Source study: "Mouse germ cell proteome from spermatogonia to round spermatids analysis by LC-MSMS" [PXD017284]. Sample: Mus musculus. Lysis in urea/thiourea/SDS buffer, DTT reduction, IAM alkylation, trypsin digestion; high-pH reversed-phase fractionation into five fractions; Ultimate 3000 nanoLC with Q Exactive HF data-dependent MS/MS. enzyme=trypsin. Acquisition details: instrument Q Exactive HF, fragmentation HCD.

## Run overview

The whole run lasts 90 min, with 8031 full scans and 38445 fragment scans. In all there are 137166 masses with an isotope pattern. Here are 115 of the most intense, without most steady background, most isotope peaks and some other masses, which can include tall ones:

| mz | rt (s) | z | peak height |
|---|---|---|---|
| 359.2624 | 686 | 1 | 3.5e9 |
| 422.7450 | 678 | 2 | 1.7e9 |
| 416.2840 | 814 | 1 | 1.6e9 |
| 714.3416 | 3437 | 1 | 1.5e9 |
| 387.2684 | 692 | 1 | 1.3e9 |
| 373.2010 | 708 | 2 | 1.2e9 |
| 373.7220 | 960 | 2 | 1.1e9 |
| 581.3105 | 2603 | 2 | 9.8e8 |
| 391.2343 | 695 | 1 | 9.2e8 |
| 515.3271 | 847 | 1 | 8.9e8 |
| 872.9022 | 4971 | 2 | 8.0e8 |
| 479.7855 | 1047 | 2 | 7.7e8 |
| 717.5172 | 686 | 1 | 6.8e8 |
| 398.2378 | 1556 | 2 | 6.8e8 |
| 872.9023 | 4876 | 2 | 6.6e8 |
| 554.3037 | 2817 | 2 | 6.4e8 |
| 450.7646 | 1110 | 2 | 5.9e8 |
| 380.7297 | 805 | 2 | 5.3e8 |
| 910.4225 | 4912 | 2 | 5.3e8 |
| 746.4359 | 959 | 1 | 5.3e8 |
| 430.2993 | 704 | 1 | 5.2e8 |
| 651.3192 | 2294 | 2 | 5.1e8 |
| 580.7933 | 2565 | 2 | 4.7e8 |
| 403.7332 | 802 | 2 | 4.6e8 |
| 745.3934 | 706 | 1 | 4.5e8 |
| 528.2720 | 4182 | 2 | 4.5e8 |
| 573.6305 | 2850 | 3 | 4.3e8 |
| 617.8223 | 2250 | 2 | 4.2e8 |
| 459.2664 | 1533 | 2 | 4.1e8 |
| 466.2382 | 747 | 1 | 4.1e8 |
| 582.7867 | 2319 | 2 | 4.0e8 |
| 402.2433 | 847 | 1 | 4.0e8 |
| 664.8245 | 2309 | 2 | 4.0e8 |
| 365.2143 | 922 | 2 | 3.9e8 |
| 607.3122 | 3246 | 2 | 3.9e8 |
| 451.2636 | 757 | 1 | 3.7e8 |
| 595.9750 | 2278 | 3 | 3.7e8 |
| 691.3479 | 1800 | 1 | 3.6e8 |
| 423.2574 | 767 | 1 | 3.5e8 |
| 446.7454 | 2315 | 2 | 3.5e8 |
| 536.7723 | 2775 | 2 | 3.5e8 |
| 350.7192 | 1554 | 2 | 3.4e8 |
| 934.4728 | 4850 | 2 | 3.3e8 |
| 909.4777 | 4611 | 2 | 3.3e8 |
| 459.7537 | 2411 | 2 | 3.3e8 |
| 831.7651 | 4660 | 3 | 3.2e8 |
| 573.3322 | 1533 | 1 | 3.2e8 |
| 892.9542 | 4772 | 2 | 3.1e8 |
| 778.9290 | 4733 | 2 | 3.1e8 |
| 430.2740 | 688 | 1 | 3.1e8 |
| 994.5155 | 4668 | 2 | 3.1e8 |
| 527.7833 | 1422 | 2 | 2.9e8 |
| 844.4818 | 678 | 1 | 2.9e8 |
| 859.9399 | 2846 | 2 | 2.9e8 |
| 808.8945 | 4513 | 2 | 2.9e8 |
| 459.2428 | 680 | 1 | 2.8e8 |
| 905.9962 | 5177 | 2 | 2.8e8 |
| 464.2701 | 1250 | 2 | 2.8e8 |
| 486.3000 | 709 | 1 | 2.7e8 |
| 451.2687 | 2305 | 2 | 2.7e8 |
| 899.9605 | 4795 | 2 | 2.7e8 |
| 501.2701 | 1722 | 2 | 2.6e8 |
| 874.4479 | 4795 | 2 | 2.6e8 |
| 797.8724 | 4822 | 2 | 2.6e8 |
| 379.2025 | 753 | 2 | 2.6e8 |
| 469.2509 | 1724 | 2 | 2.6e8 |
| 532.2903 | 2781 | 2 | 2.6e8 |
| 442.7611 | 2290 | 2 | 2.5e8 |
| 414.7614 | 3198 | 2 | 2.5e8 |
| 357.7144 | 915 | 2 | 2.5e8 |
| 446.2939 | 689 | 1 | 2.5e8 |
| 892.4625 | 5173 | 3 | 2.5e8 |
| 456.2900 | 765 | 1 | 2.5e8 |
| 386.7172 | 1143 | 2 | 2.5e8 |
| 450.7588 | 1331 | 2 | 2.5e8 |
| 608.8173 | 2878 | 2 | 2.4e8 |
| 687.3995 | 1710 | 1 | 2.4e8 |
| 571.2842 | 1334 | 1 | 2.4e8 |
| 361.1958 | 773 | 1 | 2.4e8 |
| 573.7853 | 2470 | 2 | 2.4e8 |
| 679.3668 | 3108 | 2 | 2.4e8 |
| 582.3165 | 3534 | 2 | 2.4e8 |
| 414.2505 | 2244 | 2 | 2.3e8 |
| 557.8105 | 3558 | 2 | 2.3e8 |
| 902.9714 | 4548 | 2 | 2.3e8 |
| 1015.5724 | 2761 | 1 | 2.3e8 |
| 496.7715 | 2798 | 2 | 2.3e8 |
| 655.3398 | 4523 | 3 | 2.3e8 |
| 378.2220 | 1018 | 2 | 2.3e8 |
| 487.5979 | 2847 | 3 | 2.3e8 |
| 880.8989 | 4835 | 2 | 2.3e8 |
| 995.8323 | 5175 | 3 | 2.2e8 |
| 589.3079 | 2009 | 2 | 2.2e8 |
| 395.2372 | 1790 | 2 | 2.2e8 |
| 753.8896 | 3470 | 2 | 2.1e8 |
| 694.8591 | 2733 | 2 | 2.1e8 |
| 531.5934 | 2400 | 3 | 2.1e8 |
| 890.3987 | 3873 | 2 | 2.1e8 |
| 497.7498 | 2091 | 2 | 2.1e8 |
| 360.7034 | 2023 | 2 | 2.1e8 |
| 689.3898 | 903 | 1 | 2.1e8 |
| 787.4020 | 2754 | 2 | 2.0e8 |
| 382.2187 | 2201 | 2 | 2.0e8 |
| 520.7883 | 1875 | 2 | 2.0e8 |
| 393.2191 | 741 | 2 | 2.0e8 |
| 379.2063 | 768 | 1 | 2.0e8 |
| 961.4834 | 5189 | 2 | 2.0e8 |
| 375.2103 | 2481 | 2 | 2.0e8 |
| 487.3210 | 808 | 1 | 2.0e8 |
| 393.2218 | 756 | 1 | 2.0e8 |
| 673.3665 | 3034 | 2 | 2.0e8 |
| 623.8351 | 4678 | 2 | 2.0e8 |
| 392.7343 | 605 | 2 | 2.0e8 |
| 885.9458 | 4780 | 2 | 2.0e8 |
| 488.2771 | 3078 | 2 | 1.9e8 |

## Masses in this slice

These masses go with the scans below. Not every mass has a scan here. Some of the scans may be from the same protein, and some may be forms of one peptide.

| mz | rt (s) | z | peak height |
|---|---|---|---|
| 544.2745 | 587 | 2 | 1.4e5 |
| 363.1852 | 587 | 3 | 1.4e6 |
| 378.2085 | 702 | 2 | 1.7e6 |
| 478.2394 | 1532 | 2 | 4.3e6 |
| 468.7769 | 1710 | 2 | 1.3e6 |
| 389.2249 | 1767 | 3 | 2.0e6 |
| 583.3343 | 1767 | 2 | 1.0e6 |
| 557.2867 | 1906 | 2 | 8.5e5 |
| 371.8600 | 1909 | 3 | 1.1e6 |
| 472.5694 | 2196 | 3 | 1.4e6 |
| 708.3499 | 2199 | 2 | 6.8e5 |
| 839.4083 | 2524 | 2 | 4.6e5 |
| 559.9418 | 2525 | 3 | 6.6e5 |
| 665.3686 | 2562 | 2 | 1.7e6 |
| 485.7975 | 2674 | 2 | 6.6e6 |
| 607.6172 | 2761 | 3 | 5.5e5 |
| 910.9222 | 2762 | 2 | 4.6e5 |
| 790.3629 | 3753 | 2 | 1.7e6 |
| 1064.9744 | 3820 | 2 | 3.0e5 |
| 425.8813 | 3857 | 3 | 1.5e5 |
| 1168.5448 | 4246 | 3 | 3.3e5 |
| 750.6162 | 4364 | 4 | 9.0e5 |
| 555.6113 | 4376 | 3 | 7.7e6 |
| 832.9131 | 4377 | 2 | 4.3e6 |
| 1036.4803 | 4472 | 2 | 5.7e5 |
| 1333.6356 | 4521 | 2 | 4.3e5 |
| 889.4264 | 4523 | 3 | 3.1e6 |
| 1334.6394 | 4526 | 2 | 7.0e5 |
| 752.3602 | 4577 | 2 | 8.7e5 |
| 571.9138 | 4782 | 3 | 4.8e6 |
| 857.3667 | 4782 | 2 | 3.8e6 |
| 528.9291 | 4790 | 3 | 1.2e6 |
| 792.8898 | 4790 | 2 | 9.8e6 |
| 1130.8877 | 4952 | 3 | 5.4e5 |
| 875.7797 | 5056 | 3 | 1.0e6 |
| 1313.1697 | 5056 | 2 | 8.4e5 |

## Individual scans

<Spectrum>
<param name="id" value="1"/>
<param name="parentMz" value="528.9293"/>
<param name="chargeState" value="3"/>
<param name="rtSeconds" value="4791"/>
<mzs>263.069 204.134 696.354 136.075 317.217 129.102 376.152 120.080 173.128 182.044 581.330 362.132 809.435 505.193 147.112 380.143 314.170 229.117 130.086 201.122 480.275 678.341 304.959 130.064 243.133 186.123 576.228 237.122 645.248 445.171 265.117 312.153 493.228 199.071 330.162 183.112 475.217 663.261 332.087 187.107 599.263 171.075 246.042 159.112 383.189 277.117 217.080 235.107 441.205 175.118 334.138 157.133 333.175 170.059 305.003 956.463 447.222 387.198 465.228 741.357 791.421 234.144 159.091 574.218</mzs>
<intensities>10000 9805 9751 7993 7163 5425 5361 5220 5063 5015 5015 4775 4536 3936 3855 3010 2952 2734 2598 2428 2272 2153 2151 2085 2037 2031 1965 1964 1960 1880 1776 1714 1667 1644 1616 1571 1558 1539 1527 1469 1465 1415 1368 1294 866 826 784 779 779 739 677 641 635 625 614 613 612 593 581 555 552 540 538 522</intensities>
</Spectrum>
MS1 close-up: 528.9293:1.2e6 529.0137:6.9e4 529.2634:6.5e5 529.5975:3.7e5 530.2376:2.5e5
Match: DM(+15.99)LEASILDTYLGK 99%
From: T-complex protein 1 subunit theta (Cct8, P42932)
Annotation:
147.112	y1
204.134	y2
317.217	y3
159.112	y3++
480.275	y4
581.330	y5
696.354	y6
809.435	y7
263.069	b2
376.152	b3
505.193	b4
576.228	b5
663.261	b6
129.102	y1-H2O
130.086	y1-NH3
186.123	y2-H2O
187.107	y2-NH3
678.341	y6-H2O
791.421	y7-H2O
199.071	b2-CH4SO
312.153	b3-CH4SO
599.263	b6-CH4SO
645.248	b6-H2O
173.128	SI-CO internal
183.112	SI-H2O internal
201.122	SI internal
217.080	DT internal
229.117	LD internal
237.122	TY-CO internal
243.133	LE internal
265.117	TY internal
314.170	LEA internal
330.162	LDT internal
362.132	DTY-H2O internal
380.143	DTY internal
493.228	LDTY internal
136.075	immonium Y

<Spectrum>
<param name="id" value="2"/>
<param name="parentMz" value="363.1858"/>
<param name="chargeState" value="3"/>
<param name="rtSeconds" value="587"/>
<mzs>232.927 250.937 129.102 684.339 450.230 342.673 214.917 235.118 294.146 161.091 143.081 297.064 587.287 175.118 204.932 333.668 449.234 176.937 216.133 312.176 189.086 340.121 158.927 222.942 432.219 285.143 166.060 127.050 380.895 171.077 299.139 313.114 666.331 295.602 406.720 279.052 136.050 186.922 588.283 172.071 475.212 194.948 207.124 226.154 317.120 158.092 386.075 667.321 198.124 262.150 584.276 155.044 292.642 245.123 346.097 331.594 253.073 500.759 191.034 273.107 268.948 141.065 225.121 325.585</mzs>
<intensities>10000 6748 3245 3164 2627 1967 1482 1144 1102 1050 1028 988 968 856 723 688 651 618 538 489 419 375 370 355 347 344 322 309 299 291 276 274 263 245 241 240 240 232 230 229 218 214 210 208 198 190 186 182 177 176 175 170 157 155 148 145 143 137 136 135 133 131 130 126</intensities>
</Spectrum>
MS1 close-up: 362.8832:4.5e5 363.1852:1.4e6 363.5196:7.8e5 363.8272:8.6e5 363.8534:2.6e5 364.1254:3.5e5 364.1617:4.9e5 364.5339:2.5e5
Match: STSKPHSTSR 99%
From: Serine/threonine-protein kinase Sgk3 (Sgk3, Q9ERE3)
Annotation:
175.118	y1
262.150	y2
450.230	y4
587.287	y5
294.146	y5++
684.339	y6
342.673	y6++
406.720	y7++
500.759	y9++
189.086	b2
158.092	y1-NH3
245.123	y2-NH3
432.219	y4-H2O
285.143	y5-H2O++
666.331	y6-H2O
333.668	y6-H2O++
171.077	b2-H2O
161.091	a2

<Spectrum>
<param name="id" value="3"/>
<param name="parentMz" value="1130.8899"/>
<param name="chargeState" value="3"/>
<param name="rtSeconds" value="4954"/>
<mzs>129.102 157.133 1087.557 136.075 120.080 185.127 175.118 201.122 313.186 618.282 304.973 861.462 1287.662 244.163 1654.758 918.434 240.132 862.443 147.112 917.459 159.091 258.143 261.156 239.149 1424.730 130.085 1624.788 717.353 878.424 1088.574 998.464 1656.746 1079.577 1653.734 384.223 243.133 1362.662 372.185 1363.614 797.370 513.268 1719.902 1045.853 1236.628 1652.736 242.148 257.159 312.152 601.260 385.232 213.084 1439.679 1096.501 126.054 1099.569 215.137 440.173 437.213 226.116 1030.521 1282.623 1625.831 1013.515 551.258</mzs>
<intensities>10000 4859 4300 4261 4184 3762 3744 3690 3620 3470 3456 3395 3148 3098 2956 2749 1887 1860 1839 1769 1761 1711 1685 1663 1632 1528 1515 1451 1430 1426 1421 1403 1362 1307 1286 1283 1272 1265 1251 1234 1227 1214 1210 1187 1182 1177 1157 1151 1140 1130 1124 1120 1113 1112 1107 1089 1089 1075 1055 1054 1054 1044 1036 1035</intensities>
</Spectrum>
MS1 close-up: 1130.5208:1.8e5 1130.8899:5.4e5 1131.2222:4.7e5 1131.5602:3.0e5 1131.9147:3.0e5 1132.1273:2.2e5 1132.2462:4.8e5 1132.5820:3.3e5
Match: ALQAEEMEQADHEVALSLHSLGLSLVNNENK picked at isotope +1 90%
From: Intermembrane lipid transfer protein VPS13C (Vps13c, Q8BX70)
Annotation:
147.112	y1
261.156	y2
618.282	y5
717.353	y6
917.459	y8
1087.557	y10
1424.730	y13
185.127	b2
313.186	b3
384.223	b4
513.268	b5
1652.736	b15
129.102	y1-H2O
130.085	y1-NH3
372.185	y3-H2O
601.260	y5-NH3
1013.515	y9-NH3
157.133	a2
240.132	SLG-H2O internal
258.143	SLG internal
437.213	HEVA internal
1653.734	b15 iso1

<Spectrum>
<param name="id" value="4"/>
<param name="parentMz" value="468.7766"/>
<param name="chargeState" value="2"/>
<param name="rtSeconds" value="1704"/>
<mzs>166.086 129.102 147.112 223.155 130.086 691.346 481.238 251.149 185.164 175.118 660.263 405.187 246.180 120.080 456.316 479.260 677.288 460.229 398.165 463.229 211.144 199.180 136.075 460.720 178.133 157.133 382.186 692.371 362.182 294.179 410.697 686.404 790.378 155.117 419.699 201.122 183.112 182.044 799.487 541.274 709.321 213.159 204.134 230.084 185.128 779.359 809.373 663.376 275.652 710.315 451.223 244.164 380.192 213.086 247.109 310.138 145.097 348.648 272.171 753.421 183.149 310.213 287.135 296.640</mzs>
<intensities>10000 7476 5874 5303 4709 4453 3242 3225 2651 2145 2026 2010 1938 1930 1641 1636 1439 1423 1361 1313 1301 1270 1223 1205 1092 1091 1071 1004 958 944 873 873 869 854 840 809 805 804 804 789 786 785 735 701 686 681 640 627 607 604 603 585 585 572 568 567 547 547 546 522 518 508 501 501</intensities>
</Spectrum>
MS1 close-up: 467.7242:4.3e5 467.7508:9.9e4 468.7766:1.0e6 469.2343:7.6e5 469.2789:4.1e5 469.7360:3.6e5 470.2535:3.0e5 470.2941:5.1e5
Match: HIETPLVK 99%
From: Phosphatidate phosphatase LPIN2 (Lpin2, Q99PI5)
Annotation:
147.112	y1
246.180	y2
456.316	y4
686.404	y6
799.487	y7
251.149	b2
380.192	b3
481.238	b4
129.102	y1-H2O
130.086	y1-NH3
362.182	b3-H2O
463.229	b4-H2O
223.155	a2
310.213	PLV internal

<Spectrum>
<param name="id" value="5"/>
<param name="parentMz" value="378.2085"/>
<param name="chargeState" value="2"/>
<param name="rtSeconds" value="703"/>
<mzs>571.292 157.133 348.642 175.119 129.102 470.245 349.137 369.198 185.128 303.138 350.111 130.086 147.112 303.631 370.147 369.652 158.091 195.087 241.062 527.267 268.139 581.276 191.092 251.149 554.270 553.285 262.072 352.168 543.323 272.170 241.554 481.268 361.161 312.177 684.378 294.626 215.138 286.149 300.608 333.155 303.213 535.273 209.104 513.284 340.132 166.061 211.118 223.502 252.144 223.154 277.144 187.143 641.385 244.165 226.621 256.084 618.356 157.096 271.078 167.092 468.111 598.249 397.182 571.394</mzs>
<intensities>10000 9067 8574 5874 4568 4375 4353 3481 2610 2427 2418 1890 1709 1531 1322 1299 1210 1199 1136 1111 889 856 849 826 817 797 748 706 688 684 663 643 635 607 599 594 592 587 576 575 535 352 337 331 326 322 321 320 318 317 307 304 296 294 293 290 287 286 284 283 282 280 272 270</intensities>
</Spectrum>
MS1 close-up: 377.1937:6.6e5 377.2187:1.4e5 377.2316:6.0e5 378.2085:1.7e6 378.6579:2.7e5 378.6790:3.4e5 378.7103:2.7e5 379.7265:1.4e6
Match: ALTTGHR 99%
From: a variant or close relative of RPA-related protein RADX (Radx, Q8C779)
Annotation:
175.119	y1
312.177	y2
369.198	y3
470.245	y4
571.292	y5
286.149	y5++
684.378	y6
185.128	b2
158.091	y1-NH3
352.168	y3-NH3
226.621	y4-H2O++
553.285	y5-H2O
554.270	y5-NH3
277.144	y5-H2O++
157.133	a2
167.092	GH-CO internal
187.143	LT-CO internal
195.087	GH internal
215.138	LT internal
397.182	TTGH internal

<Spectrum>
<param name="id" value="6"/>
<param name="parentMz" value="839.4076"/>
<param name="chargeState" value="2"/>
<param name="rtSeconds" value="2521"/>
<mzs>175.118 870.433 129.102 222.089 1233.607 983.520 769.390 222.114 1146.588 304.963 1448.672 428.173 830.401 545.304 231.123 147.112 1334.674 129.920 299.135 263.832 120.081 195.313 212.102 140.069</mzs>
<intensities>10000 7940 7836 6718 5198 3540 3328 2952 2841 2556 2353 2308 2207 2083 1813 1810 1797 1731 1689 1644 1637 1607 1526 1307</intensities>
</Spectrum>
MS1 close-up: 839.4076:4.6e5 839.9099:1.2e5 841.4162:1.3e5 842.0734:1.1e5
Match: QTNTSYLTSHLAADR 99%
From: Casein kinase I isoform gamma-1 (Csnk1g1, Q8BTH8)
Annotation:
175.118	y1
545.304	y5
769.390	y7
870.433	y8
983.520	y9
1146.588	y10
1233.607	y11
1334.674	y12
212.102	b2-H2O
428.173	b4-NH3
830.401	parent-H2O++

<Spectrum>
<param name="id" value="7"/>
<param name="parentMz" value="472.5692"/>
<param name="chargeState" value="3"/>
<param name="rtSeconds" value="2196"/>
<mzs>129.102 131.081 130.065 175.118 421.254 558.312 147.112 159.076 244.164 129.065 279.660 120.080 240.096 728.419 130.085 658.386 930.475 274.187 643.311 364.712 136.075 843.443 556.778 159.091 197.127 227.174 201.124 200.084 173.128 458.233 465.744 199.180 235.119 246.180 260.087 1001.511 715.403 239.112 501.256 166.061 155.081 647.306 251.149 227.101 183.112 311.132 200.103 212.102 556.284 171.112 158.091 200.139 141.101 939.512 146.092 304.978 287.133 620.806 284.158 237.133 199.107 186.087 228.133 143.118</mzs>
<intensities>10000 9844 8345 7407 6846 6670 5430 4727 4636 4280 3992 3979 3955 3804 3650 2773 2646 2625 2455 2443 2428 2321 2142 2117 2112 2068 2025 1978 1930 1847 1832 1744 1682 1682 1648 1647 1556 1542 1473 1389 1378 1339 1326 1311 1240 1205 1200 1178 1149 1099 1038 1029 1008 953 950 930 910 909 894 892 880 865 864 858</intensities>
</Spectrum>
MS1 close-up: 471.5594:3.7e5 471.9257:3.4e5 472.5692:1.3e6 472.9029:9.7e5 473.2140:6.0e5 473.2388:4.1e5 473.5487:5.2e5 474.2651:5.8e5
Match: SAQQASDGLHFVR 99%
From: WD repeat-containing protein 62 (Wdr62, Q3U3T8)
Annotation:
175.118	y1
274.187	y2
421.254	y3
558.312	y4
279.660	y4++
728.419	y6
364.712	y6++
843.443	y7
930.475	y8
465.744	y8++
1001.511	y9
501.256	y9++
159.076	b2
287.133	b3
158.091	y1-NH3
556.284	y10-H2O++
556.778	y10-NH3++
620.806	y11-NH3++
131.081	a2
143.118	GL-CO internal
171.112	GL internal
200.103	AQ internal
251.149	LH internal
260.087	SDG internal
120.080	immonium F

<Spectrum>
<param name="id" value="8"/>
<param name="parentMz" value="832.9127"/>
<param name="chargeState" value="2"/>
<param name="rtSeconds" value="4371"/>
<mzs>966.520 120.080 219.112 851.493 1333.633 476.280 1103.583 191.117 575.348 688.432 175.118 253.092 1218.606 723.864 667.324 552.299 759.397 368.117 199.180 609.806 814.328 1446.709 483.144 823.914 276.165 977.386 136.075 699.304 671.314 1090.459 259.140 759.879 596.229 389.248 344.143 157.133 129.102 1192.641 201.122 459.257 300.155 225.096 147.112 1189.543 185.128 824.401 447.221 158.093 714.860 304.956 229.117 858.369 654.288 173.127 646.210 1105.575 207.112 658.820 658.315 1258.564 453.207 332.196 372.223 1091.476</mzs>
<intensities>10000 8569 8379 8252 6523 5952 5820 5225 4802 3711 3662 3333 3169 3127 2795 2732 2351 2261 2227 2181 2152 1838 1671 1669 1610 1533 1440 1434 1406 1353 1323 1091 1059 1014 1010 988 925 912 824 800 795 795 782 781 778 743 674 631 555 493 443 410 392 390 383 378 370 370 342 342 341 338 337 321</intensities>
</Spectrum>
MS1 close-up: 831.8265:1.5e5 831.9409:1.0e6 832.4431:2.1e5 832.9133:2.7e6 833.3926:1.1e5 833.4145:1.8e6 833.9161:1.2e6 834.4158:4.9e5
Match: FAIDDHDYLVSLTR 99%
From: Phosphatidylinositol 5-phosphate 4-kinase type-2 gamma (Pip4k2c, Q91XU3)
Annotation:
175.118	y1
276.165	y2
389.248	y3
476.280	y4
575.348	y5
688.432	y6
851.493	y7
966.520	y8
1103.583	y9
552.299	y9++
1218.606	y10
609.806	y10++
1333.633	y11
667.324	y11++
1446.709	y12
723.864	y12++
219.112	b2
332.196	b3
447.221	b4
699.304	b6
814.328	b7
977.386	b8
1189.543	b10
158.093	y1-NH3
259.140	y2-NH3
372.223	y3-NH3
459.257	y4-NH3
658.315	y11-H2O++
714.860	y12-H2O++
1258.564	b11-H2O
191.117	a2
671.314	a6
823.914	parent-H2O++
824.401	parent-NH3++
157.133	AI-CO internal
173.127	SL-CO internal
185.128	AI internal
201.122	SL internal
225.096	DH-CO internal
229.117	ID internal
253.092	DH internal
300.155	AID internal
344.143	IDD internal
368.117	DDH internal
483.144	DDHD internal
120.080	immonium F
136.075	immonium Y
658.820	y11-H2O++ iso1

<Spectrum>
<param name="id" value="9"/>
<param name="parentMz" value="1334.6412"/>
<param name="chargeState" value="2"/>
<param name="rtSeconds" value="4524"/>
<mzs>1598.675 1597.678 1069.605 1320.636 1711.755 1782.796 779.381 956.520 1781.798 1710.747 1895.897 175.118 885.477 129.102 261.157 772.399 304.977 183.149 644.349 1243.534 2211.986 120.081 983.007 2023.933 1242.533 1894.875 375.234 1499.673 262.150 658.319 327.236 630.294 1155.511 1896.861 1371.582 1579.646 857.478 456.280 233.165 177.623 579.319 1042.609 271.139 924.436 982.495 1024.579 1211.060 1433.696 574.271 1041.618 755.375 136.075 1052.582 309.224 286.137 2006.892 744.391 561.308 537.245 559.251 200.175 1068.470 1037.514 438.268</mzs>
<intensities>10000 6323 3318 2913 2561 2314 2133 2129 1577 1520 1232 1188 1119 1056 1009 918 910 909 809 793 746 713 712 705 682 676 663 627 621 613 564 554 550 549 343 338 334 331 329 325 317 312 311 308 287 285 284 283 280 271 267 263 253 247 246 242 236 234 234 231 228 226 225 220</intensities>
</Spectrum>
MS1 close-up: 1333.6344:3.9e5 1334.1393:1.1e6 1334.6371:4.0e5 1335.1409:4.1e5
Match: KVVEGMQLALPEESSSSDSMWLSR picked at isotope +2 99%
From: Cohesin subunit SA-2 (Stag2, O35638)
Annotation:
175.118	y1
262.150	y2
375.234	y3
561.308	y4
779.381	y6
1068.470	y9
1155.511	y10
1242.533	y11
1371.582	y12
1597.678	y14
1710.747	y15
1781.798	y16
1894.875	y17
327.236	b3
456.280	b4
644.349	b6
772.399	b7
885.477	b8
956.520	b9
1069.605	b10
1579.646	y14-H2O
1211.060	y22-H2O++
309.224	b3-H2O
438.268	b4-H2O
755.375	b7-NH3
1052.582	b10-NH3
200.175	a2
286.137	VEG internal
1243.534	y11 iso1
1598.675	y14 iso1
1711.755	y15 iso1
1782.796	y16 iso1

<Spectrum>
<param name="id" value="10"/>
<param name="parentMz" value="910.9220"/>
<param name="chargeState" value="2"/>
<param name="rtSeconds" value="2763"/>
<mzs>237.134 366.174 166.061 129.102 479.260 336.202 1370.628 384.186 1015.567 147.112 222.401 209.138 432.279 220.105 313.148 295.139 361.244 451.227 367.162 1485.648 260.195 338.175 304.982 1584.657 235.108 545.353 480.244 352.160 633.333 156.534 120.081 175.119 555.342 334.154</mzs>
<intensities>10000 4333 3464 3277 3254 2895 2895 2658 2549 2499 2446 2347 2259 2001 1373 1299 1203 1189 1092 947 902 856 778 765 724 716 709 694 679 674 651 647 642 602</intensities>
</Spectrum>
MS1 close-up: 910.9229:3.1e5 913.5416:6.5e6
Match: VHVDPSGTFLATSC(+57.02)SDK 90%
From: WD repeat-containing protein 62 (Wdr62, Q3U3T8)
Annotation:
147.112	y1
1370.628	y13
1485.648	y14
237.134	b2
336.202	b3
451.227	b4
129.102	y1-H2O
209.138	a2
352.160	HVD internal
120.081	immonium F

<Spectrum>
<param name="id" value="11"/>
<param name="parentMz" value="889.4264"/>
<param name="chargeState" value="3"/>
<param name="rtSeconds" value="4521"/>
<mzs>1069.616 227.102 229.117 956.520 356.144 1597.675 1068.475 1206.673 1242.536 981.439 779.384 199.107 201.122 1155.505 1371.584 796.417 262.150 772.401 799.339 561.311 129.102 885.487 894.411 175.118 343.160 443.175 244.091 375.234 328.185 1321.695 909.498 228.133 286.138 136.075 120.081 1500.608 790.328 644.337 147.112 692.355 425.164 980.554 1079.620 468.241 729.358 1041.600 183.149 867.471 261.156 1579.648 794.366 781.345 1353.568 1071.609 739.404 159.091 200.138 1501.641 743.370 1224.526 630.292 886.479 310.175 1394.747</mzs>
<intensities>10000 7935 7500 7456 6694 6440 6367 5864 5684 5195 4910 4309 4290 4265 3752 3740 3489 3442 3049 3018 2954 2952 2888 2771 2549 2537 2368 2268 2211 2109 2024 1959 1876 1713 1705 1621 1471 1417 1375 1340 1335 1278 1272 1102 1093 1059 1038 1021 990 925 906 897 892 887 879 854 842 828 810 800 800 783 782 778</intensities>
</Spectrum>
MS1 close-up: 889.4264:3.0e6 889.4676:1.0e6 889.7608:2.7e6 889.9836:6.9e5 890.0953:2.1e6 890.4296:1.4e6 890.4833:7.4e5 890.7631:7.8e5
Match: KVVEGMQLALPEESSSSDSMWLSR 99%
From: Cohesin subunit SA-2 (Stag2, O35638)
Annotation:
175.118	y1
262.150	y2
375.234	y3
561.311	y4
692.355	y5
779.384	y6
894.411	y7
981.439	y8
1068.475	y9
1155.505	y10
1242.536	y11
1371.584	y12
1500.608	y13
1597.675	y14
799.339	y14++
644.337	b6
772.401	b7
885.487	b8
956.520	b9
1224.526	y11-H2O
1353.568	y12-H2O
1579.648	y14-H2O
790.328	y14-H2O++
867.471	b8-H2O
199.107	PE-CO internal
201.122	LS internal
227.102	PE internal
229.117	VE internal
286.138	VEG internal
310.175	VVE-H2O internal
328.185	VVE internal
356.144	PEE internal
443.175	PEES internal
159.091	immonium W

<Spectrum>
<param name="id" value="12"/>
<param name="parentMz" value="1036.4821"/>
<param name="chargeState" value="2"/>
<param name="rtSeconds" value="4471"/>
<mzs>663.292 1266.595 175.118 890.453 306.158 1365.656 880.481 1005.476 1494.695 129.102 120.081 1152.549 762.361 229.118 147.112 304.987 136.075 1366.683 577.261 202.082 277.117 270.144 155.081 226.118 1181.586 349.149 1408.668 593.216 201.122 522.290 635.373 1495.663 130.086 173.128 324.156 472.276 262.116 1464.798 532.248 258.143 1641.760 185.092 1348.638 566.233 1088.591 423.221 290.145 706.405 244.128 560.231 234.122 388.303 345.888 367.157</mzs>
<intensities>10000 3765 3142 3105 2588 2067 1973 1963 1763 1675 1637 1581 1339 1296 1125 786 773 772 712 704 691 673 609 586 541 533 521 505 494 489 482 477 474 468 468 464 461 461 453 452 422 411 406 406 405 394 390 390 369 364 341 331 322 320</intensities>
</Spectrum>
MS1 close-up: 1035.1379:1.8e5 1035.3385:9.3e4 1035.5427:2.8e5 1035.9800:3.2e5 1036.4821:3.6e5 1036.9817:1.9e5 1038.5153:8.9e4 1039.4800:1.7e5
Match: LDSNFEVNFDKVPMEMR picked at isotope +1 99%
From: Intermembrane lipid transfer protein VPS13C (Vps13c, Q8BX70)
Annotation:
175.118	y1
306.158	y2
566.233	y4
663.292	y5
762.361	y6
890.453	y7
1005.476	y8
1152.549	y9
1266.595	y10
1365.656	y11
1494.695	y12
1641.760	y13
229.118	b2
577.261	b5
1408.668	b12
1348.638	y11-NH3
560.231	b5-NH3
201.122	a2
202.082	SN internal
234.122	NF-CO internal
244.128	DK internal
262.116	NF internal
277.117	FE internal
349.149	SNF internal
120.081	immonium F

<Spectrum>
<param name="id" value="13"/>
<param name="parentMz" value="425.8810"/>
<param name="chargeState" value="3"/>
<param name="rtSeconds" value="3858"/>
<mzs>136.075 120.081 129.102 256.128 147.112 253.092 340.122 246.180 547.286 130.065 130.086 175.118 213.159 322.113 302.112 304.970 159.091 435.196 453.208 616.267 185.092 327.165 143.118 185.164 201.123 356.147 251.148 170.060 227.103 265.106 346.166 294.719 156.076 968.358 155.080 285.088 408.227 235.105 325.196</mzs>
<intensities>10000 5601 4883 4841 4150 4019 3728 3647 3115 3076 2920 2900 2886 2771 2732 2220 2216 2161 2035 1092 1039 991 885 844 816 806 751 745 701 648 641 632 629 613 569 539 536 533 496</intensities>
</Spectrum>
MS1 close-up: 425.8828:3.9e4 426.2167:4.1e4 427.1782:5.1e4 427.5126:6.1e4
Match: DHSIYIWDVK 99%
From: WD repeat-containing protein 62 (Wdr62, Q3U3T8)
Annotation:
147.112	y1
246.180	y2
547.286	y4
253.092	b2
340.122	b3
453.208	b4
616.267	b5
129.102	y1-H2O
130.086	y1-NH3
322.113	b3-H2O
435.196	b4-H2O
201.123	SI internal
302.112	WD internal
136.075	immonium Y
159.091	immonium W

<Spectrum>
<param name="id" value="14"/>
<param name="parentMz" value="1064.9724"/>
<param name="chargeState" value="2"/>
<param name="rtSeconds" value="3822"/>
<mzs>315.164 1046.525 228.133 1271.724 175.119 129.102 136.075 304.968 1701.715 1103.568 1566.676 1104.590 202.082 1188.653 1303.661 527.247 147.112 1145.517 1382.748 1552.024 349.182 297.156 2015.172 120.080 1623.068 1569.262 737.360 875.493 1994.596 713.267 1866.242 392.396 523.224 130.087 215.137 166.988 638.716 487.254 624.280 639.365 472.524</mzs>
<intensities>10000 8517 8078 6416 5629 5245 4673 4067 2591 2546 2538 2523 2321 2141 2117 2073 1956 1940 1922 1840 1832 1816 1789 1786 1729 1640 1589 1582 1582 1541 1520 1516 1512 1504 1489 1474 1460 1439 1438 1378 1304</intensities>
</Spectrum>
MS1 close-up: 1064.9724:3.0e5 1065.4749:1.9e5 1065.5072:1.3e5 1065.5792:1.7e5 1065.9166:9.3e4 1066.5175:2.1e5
Match: NSLLAGGDDDTM(+15.99)SVISGMSSR 90%
From: Cohesin subunit SA-2 (Stag2, O35638)
Annotation:
175.119	y1
349.182	y3
624.280	y6
737.360	y7
1701.715	y17
202.082	b2
315.164	b3
1566.676	y16-CH4SO
297.156	b3-H2O

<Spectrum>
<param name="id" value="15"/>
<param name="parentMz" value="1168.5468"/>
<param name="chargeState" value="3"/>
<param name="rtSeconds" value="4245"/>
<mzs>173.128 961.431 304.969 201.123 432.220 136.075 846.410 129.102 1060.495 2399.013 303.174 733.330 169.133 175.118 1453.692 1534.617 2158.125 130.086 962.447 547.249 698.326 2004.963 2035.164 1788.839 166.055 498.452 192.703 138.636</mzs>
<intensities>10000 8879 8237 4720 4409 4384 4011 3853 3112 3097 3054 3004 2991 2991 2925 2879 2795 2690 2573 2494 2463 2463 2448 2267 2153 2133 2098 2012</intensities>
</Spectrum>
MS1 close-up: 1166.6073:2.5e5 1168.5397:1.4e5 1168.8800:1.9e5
Match: TVYTGIDHHWKDPVFATC(+57.02)GQQVDIWDEQR picked at isotope +2 90%
From: DDB1- and CUL4-associated factor 13 (Dcaf13, Q6PAC3)
Annotation:
175.118	y1
303.174	y2
432.220	y3
547.249	y4
733.330	y5
846.410	y6
961.431	y7
1060.495	y8
201.123	b2
1453.692	b12
173.128	a2
136.075	immonium Y

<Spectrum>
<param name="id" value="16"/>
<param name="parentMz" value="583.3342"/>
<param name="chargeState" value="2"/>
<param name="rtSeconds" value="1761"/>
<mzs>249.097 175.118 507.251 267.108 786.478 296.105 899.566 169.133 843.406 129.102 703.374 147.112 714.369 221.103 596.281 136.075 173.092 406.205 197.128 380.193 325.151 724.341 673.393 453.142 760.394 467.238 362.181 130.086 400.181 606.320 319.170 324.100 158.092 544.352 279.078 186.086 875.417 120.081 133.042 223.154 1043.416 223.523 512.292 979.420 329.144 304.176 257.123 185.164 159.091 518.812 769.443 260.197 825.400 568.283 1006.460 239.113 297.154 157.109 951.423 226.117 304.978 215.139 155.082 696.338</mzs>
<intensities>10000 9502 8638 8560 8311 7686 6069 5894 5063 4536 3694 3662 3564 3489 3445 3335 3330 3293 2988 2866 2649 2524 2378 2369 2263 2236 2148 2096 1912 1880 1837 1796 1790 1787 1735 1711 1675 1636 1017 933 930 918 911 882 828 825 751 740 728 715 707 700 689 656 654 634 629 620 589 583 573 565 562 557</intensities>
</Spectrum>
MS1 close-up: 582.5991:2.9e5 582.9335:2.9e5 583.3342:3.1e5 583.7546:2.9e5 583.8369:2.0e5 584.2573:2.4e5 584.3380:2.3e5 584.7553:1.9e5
Match: EHILEQLKR 99%
From: Intermembrane lipid transfer protein VPS13C (Vps13c, Q8BX70)
Annotation:
175.118	y1
544.352	y4
673.393	y5
786.478	y6
899.566	y7
518.812	y8++
267.108	b2
380.193	b3
157.109	y1-H2O
158.092	y1-NH3
769.443	y6-NH3
249.097	b2-H2O
362.181	b3-H2O
239.113	a2
Probable second peptide in the scan: C(+57.02)YEMASHLR (2+), giving b2 324.100, b3 453.142, y4 512.292, y6 714.369, y7 843.406

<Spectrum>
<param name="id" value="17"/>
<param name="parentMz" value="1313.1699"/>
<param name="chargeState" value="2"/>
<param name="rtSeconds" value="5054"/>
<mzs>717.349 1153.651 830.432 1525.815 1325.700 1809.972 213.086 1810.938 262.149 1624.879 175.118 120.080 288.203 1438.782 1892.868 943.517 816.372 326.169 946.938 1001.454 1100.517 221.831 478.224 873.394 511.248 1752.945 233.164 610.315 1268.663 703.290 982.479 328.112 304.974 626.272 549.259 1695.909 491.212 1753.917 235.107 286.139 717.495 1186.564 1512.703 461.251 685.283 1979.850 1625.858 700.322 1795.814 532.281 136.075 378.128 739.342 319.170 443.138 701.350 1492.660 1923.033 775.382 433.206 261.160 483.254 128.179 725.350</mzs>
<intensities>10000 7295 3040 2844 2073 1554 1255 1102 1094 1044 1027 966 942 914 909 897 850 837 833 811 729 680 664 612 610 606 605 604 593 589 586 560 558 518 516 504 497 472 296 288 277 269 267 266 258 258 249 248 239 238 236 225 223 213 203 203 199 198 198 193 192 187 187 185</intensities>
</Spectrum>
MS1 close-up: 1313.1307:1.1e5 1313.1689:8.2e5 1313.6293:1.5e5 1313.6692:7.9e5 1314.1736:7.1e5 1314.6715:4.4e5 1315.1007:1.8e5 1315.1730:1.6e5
Match: LFDDPDLGGAVSLGDPLLLPAASESR 99%
From: HCLS1-binding protein 3 (Hs1bp3, Q3TC93)
Annotation:
175.118	y1
262.149	y2
478.224	y4
549.259	y5
717.349	y7
830.432	y8
943.517	y9
1153.651	y11
1325.700	y13
1438.782	y14
1525.815	y15
1624.879	y16
1695.909	y17
1752.945	y18
1809.972	y19
1923.033	y20
261.160	b2
491.212	b4
703.290	b6
816.372	b7
873.394	b8
1001.454	b10
1100.517	b11
700.322	y7-NH3
685.283	b6-H2O
233.164	a2
213.086	DP internal
286.139	DLG internal
326.169	PDL internal
328.112	DDP internal
378.128	FDD internal
443.138	DDPD internal
511.248	PDLGGA internal
120.080	immonium F

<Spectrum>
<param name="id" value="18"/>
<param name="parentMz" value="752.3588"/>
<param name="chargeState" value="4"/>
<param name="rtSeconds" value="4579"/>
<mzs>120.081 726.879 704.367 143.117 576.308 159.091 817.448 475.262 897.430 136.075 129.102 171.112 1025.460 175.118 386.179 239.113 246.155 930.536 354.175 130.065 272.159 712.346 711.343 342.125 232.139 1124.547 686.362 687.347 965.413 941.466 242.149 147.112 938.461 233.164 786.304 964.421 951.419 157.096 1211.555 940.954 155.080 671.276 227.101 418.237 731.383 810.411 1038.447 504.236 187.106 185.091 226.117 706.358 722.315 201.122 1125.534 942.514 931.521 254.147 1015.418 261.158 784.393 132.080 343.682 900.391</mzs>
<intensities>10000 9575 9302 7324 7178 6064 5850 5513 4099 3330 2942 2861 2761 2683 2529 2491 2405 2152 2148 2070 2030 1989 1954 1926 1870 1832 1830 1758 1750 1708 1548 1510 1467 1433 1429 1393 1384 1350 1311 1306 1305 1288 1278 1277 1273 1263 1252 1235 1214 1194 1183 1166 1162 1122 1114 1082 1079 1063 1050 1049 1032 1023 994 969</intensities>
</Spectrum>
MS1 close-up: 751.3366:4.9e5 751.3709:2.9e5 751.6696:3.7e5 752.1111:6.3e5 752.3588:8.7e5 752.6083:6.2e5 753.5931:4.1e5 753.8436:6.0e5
Match: GLTMLDHEQVSPEDPGAQFLIQTGSVGR with an aluminium ion in place of three protons (+23.958 Da); the site is not settled 90%
From: SUMO-activating enzyme subunit 1 (Sae1, Q9R1T2)
Annotation:
175.118	y1
232.139	y2
418.237	y4
475.262	y5
576.308	y6
704.367	y7
817.448	y8
930.536	y9
171.112	b2
272.159	b3
1025.460	b9
1124.547	b10
1211.555	b11
965.413	b18++
686.362	y7-H2O
687.347	y7-NH3
343.682	y7-H2O++
254.147	b3-H2O
504.236	b9-H2O++
722.315	b13-H2O++
143.117	a2
129.102	VG-CO internal
155.080	PG internal
157.096	VG internal
185.091	SP internal
187.106	VS internal
226.117	PGA internal
233.164	FL-CO internal
242.149	IQ internal
261.158	FL internal
354.175	PGAQ internal
120.081	immonium F

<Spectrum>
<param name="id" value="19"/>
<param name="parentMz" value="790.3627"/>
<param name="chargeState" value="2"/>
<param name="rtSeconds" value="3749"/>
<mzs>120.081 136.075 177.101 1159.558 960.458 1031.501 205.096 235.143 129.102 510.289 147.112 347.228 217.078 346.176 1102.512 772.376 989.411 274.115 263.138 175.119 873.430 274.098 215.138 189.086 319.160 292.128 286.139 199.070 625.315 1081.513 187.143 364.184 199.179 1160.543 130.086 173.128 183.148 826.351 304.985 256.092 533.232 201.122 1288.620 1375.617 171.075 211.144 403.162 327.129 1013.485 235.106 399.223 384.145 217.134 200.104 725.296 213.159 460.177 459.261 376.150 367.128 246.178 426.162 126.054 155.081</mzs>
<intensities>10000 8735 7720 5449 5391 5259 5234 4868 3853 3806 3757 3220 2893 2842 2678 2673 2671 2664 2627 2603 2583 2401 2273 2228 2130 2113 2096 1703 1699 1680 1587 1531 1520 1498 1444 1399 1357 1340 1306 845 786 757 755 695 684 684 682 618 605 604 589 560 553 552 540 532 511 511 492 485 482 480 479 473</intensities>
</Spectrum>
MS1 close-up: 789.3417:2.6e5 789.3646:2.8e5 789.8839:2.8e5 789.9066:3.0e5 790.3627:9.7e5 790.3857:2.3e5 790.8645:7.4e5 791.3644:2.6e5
Match: GFSEGAASTFDYSLK 99%
From: Intermembrane lipid transfer protein VPS13C (Vps13c, Q8BX70)
Annotation:
147.112	y1
347.228	y3
510.289	y4
625.315	y5
772.376	y6
873.430	y7
960.458	y8
1031.501	y9
1159.558	y11
1375.617	y13
205.096	b2
292.128	b3
129.102	y1-H2O
130.086	y1-NH3
1013.485	y9-H2O
274.115	b3-H2O
403.162	b4-H2O
460.177	b5-H2O
177.101	a2
171.075	ST-H2O internal
173.128	SL-CO internal
189.086	ST internal
201.122	SL internal
235.106	FS internal
346.176	YSL-H2O internal
364.184	YSL internal
426.162	FDY internal
120.081	immonium F
136.075	immonium Y

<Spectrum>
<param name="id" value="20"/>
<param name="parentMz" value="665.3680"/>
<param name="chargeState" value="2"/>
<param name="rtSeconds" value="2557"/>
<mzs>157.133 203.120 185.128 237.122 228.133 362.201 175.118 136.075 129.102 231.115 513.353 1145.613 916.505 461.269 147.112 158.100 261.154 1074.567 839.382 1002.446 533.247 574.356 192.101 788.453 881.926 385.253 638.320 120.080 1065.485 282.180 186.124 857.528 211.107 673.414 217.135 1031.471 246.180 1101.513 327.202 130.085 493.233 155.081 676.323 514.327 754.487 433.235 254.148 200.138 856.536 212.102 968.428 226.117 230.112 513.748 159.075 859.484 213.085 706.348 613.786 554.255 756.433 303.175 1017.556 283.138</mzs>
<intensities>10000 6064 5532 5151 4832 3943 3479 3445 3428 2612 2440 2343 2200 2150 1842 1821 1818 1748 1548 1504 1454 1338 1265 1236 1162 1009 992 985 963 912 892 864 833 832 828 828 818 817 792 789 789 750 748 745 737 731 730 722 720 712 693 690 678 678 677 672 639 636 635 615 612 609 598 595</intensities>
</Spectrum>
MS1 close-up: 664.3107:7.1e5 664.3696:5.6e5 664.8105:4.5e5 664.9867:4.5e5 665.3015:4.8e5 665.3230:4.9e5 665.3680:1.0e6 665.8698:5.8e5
Match: AIAGTGAN(+0.98)VIVTGGK 98%
From: T-complex protein 1 subunit theta (Cct8, P42932)
Annotation:
147.112	y1
261.154	y3
362.201	y4
461.269	y5
574.356	y6
673.414	y7
788.453	y8
859.484	y9
916.505	y10
1017.556	y11
1074.567	y12
1145.613	y13
185.128	b2
129.102	y1-H2O
130.085	y1-NH3
186.124	y2-H2O
157.133	a2
212.102	AGT-H2O internal
230.112	AGT internal

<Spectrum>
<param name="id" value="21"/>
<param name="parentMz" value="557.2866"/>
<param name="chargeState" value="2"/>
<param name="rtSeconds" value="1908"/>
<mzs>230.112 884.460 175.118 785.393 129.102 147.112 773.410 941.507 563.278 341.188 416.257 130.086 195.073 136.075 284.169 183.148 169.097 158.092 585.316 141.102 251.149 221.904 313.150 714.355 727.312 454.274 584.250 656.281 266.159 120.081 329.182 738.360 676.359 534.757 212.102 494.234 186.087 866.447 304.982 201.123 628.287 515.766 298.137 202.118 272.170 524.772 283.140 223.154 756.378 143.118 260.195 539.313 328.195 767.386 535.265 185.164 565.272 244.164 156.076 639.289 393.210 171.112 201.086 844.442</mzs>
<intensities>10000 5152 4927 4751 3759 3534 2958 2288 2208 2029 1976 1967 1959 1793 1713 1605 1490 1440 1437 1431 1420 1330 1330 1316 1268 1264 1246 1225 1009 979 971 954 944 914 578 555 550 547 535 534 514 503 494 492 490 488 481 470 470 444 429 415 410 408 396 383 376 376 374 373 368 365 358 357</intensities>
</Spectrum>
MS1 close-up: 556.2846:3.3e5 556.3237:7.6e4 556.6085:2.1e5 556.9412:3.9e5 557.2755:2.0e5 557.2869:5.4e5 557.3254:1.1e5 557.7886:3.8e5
Match: TQVAEMLGHK 99%
From: WD repeat-containing protein 62 (Wdr62, Q3U3T8)
Annotation:
147.112	y1
284.169	y2
341.188	y3
454.274	y4
585.316	y5
714.355	y6
785.393	y7
884.460	y8
230.112	b2
329.182	b3
129.102	y1-H2O
130.086	y1-NH3
266.159	y2-H2O
767.386	y7-H2O
866.447	y8-H2O
212.102	b2-H2O
202.118	a2
143.118	VA-CO internal
171.112	VA internal
201.086	AE internal

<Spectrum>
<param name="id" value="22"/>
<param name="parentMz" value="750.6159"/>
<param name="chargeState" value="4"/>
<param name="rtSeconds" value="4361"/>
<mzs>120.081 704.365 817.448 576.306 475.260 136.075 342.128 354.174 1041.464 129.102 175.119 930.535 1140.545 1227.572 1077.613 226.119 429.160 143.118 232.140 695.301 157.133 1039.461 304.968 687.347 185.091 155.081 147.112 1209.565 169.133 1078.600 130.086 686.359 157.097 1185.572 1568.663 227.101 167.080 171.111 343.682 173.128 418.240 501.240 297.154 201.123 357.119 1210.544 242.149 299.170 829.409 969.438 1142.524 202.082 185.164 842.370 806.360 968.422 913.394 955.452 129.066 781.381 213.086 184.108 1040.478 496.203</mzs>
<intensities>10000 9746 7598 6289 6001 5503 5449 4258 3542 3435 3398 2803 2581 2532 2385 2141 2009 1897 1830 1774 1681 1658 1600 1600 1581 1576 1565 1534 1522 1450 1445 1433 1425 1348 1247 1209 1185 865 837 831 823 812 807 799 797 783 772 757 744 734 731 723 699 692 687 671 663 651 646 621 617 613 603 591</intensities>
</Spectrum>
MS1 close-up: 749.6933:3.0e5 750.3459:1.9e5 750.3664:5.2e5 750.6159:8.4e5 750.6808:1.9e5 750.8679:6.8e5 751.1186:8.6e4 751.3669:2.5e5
Match: GLTM(+15.99)LDHEQVSPEDPGAQFLIQTGSVGR picked at isotope +1 98%
From: SUMO-activating enzyme subunit 1 (Sae1, Q9R1T2)
Annotation:
175.119	y1
232.140	y2
418.240	y4
475.260	y5
576.306	y6
704.365	y7
817.448	y8
930.535	y9
1077.613	y10
171.111	b2
913.394	b8
1041.464	b9
1140.545	b10
1227.572	b11
1568.663	b14
686.359	y7-H2O
687.347	y7-NH3
343.682	y7-H2O++
829.409	y16-NH3++
1209.565	b11-H2O
1210.544	b11-NH3
143.118	a2
129.066	GA internal
129.102	VG-CO internal
155.081	PG internal
157.097	VG internal
167.080	SP-H2O internal
185.091	SP internal
213.086	DP internal
226.119	PGA internal
227.101	PE internal
242.149	IQ internal
342.128	PED internal
354.174	PGAQ internal
429.160	SPED internal
496.203	PEDPG internal
501.240	PGAQF internal
120.081	immonium F

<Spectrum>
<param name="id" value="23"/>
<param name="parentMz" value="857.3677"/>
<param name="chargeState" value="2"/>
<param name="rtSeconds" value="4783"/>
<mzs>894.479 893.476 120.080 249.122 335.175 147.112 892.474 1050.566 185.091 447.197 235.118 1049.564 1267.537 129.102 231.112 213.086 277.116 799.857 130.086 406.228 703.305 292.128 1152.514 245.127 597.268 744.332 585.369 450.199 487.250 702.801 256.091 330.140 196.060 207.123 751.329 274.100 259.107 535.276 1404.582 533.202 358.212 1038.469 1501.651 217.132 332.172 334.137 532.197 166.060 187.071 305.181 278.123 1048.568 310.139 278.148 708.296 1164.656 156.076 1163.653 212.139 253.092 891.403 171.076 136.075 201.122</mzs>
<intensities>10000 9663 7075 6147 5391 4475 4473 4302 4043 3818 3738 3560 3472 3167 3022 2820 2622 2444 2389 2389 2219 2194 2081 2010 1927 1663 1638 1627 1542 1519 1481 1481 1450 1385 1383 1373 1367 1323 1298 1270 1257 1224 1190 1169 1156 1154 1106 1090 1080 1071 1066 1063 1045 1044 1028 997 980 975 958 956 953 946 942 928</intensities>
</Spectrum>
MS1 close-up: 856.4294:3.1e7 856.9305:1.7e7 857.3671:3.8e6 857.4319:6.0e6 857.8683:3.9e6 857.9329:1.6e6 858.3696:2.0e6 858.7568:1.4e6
Match: DPPHN(+0.98)NFFFFDGMK 95%; or DPPHNN(+0.98)FFFFDGMK 5%
These differ only in where the modification sits.
From: SUMO-activating enzyme subunit 1 (Sae1, Q9R1T2)
Annotation for the leading candidate:
147.112	y1
335.175	y3
450.199	y4
597.268	y5
744.332	y6
891.403	y7
1038.469	y8
1152.514	y9
1267.537	y10
702.801	y11++
1501.651	y12
751.329	y12++
799.857	y13++
213.086	b2
310.139	b3
447.197	b4
129.102	y1-H2O
130.086	y1-NH3
292.128	b3-H2O
185.091	a2
332.172	PPH internal
120.080	immonium F
703.305	y11++ iso1

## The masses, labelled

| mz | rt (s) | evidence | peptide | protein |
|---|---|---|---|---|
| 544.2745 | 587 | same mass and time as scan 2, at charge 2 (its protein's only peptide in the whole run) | STSKPHSTSR | Sgk3 (rests on one peptide) |
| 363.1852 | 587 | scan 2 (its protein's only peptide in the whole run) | STSKPHSTSR | Sgk3 (rests on one peptide) |
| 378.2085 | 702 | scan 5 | ALTTGHR | a variant or close relative of Radx |
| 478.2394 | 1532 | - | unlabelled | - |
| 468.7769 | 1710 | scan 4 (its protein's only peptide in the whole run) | HIETPLVK | Lpin2 (rests on one peptide) |
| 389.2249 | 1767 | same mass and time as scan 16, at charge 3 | EHILEQLKR | Vps13c |
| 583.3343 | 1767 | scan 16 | EHILEQLKR | Vps13c |
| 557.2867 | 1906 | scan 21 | TQVAEMLGHK | Wdr62 |
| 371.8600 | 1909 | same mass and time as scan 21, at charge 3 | TQVAEMLGHK | Wdr62 |
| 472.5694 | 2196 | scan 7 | SAQQASDGLHFVR | Wdr62 |
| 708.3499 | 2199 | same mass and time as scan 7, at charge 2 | SAQQASDGLHFVR | Wdr62 |
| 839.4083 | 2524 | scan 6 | QTNTSYLTSHLAADR | Csnk1g1 |
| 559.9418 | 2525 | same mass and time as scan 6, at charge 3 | QTNTSYLTSHLAADR | Csnk1g1 |
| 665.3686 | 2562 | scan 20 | AIAGTGAN(+0.98)VIVTGGK | Cct8 |
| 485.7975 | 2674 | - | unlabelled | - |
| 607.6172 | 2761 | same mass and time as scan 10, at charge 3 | VHVDPSGTFLATSC(+57.02)SDK | Wdr62 |
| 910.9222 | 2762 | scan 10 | VHVDPSGTFLATSC(+57.02)SDK | Wdr62 |
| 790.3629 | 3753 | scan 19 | GFSEGAASTFDYSLK | Vps13c |
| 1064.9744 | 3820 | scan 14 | NSLLAGGDDDTM(+15.99)SVISGMSSR | Stag2 |
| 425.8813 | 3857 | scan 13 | DHSIYIWDVK | Wdr62 |
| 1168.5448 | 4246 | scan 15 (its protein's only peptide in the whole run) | TVYTGIDHHWKDPVFATC(+57.02)GQQVDIWDEQR picked at isotope +2 | Dcaf13 (rests on one peptide) |
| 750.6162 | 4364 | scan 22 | GLTM(+15.99)LDHEQVSPEDPGAQFLIQTGSVGR picked at isotope +1 | Sae1 |
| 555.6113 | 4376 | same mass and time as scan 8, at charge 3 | FAIDDHDYLVSLTR | Pip4k2c |
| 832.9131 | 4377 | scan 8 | FAIDDHDYLVSLTR | Pip4k2c |
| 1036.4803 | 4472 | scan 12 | LDSNFEVNFDKVPMEMR picked at isotope +1 | Vps13c |
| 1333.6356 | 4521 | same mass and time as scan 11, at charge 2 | KVVEGMQLALPEESSSSDSMWLSR | Stag2 |
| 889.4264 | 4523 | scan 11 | KVVEGMQLALPEESSSSDSMWLSR | Stag2 |
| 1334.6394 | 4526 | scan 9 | KVVEGMQLALPEESSSSDSMWLSR picked at isotope +2 | Stag2 |
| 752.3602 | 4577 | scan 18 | GLTMLDHEQVSPEDPGAQFLIQTGSVGR and an aluminium ion in place of three protons (+23.958 Da), position not fixed by the fragments | Sae1 |
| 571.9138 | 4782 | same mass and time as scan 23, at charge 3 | DPPHN(+0.98)NFFFFDGMK (site uncertain) | Sae1 |
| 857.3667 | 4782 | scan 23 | DPPHN(+0.98)NFFFFDGMK (site uncertain) | Sae1 |
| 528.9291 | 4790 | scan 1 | DM(+15.99)LEASILDTYLGK | Cct8 |
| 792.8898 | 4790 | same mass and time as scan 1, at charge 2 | DM(+15.99)LEASILDTYLGK | Cct8 |
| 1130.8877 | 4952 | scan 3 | ALQAEEMEQADHEVALSLHSLGLSLVNNENK picked at isotope +1 | Vps13c |
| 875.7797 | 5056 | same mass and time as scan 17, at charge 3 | LFDDPDLGGAVSLGDPLLLPAASESR | Hs1bp3 |
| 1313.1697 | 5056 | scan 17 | LFDDPDLGGAVSLGDPLLLPAASESR | Hs1bp3 |

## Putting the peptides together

- Scans 1 and 20: 2 peptides of T-complex protein 1 subunit theta (Cct8, P42932). These scans cover residues 282-296 and 491-504 of its 548 residues.
- Scans 3, 12, 16 and 19: 4 peptides of Intermembrane lipid transfer protein VPS13C (Vps13c, Q8BX70). These scans cover residues 272-280, 2400-2414, 3069-3099 and 3151-3167 of its 3748 residues.
- Scans 7, 10, 13 and 21: 4 peptides of WD repeat-containing protein 62 (Wdr62, Q3U3T8). These scans cover residues 146-155, 380-389, 609-621 and 679-695 of its 1523 residues.
- Scans 9, 11 and 14: 2 peptides of Cohesin subunit SA-2 (Stag2, O35638). These scans cover residues 1046-1066 and 1083-1106 of its 1231 residues.
- Scans 18, 22 and 23: 2 peptides of SUMO-activating enzyme subunit 1 (Sae1, Q9R1T2). These scans cover residues 66-93 and 326-339 of its 350 residues.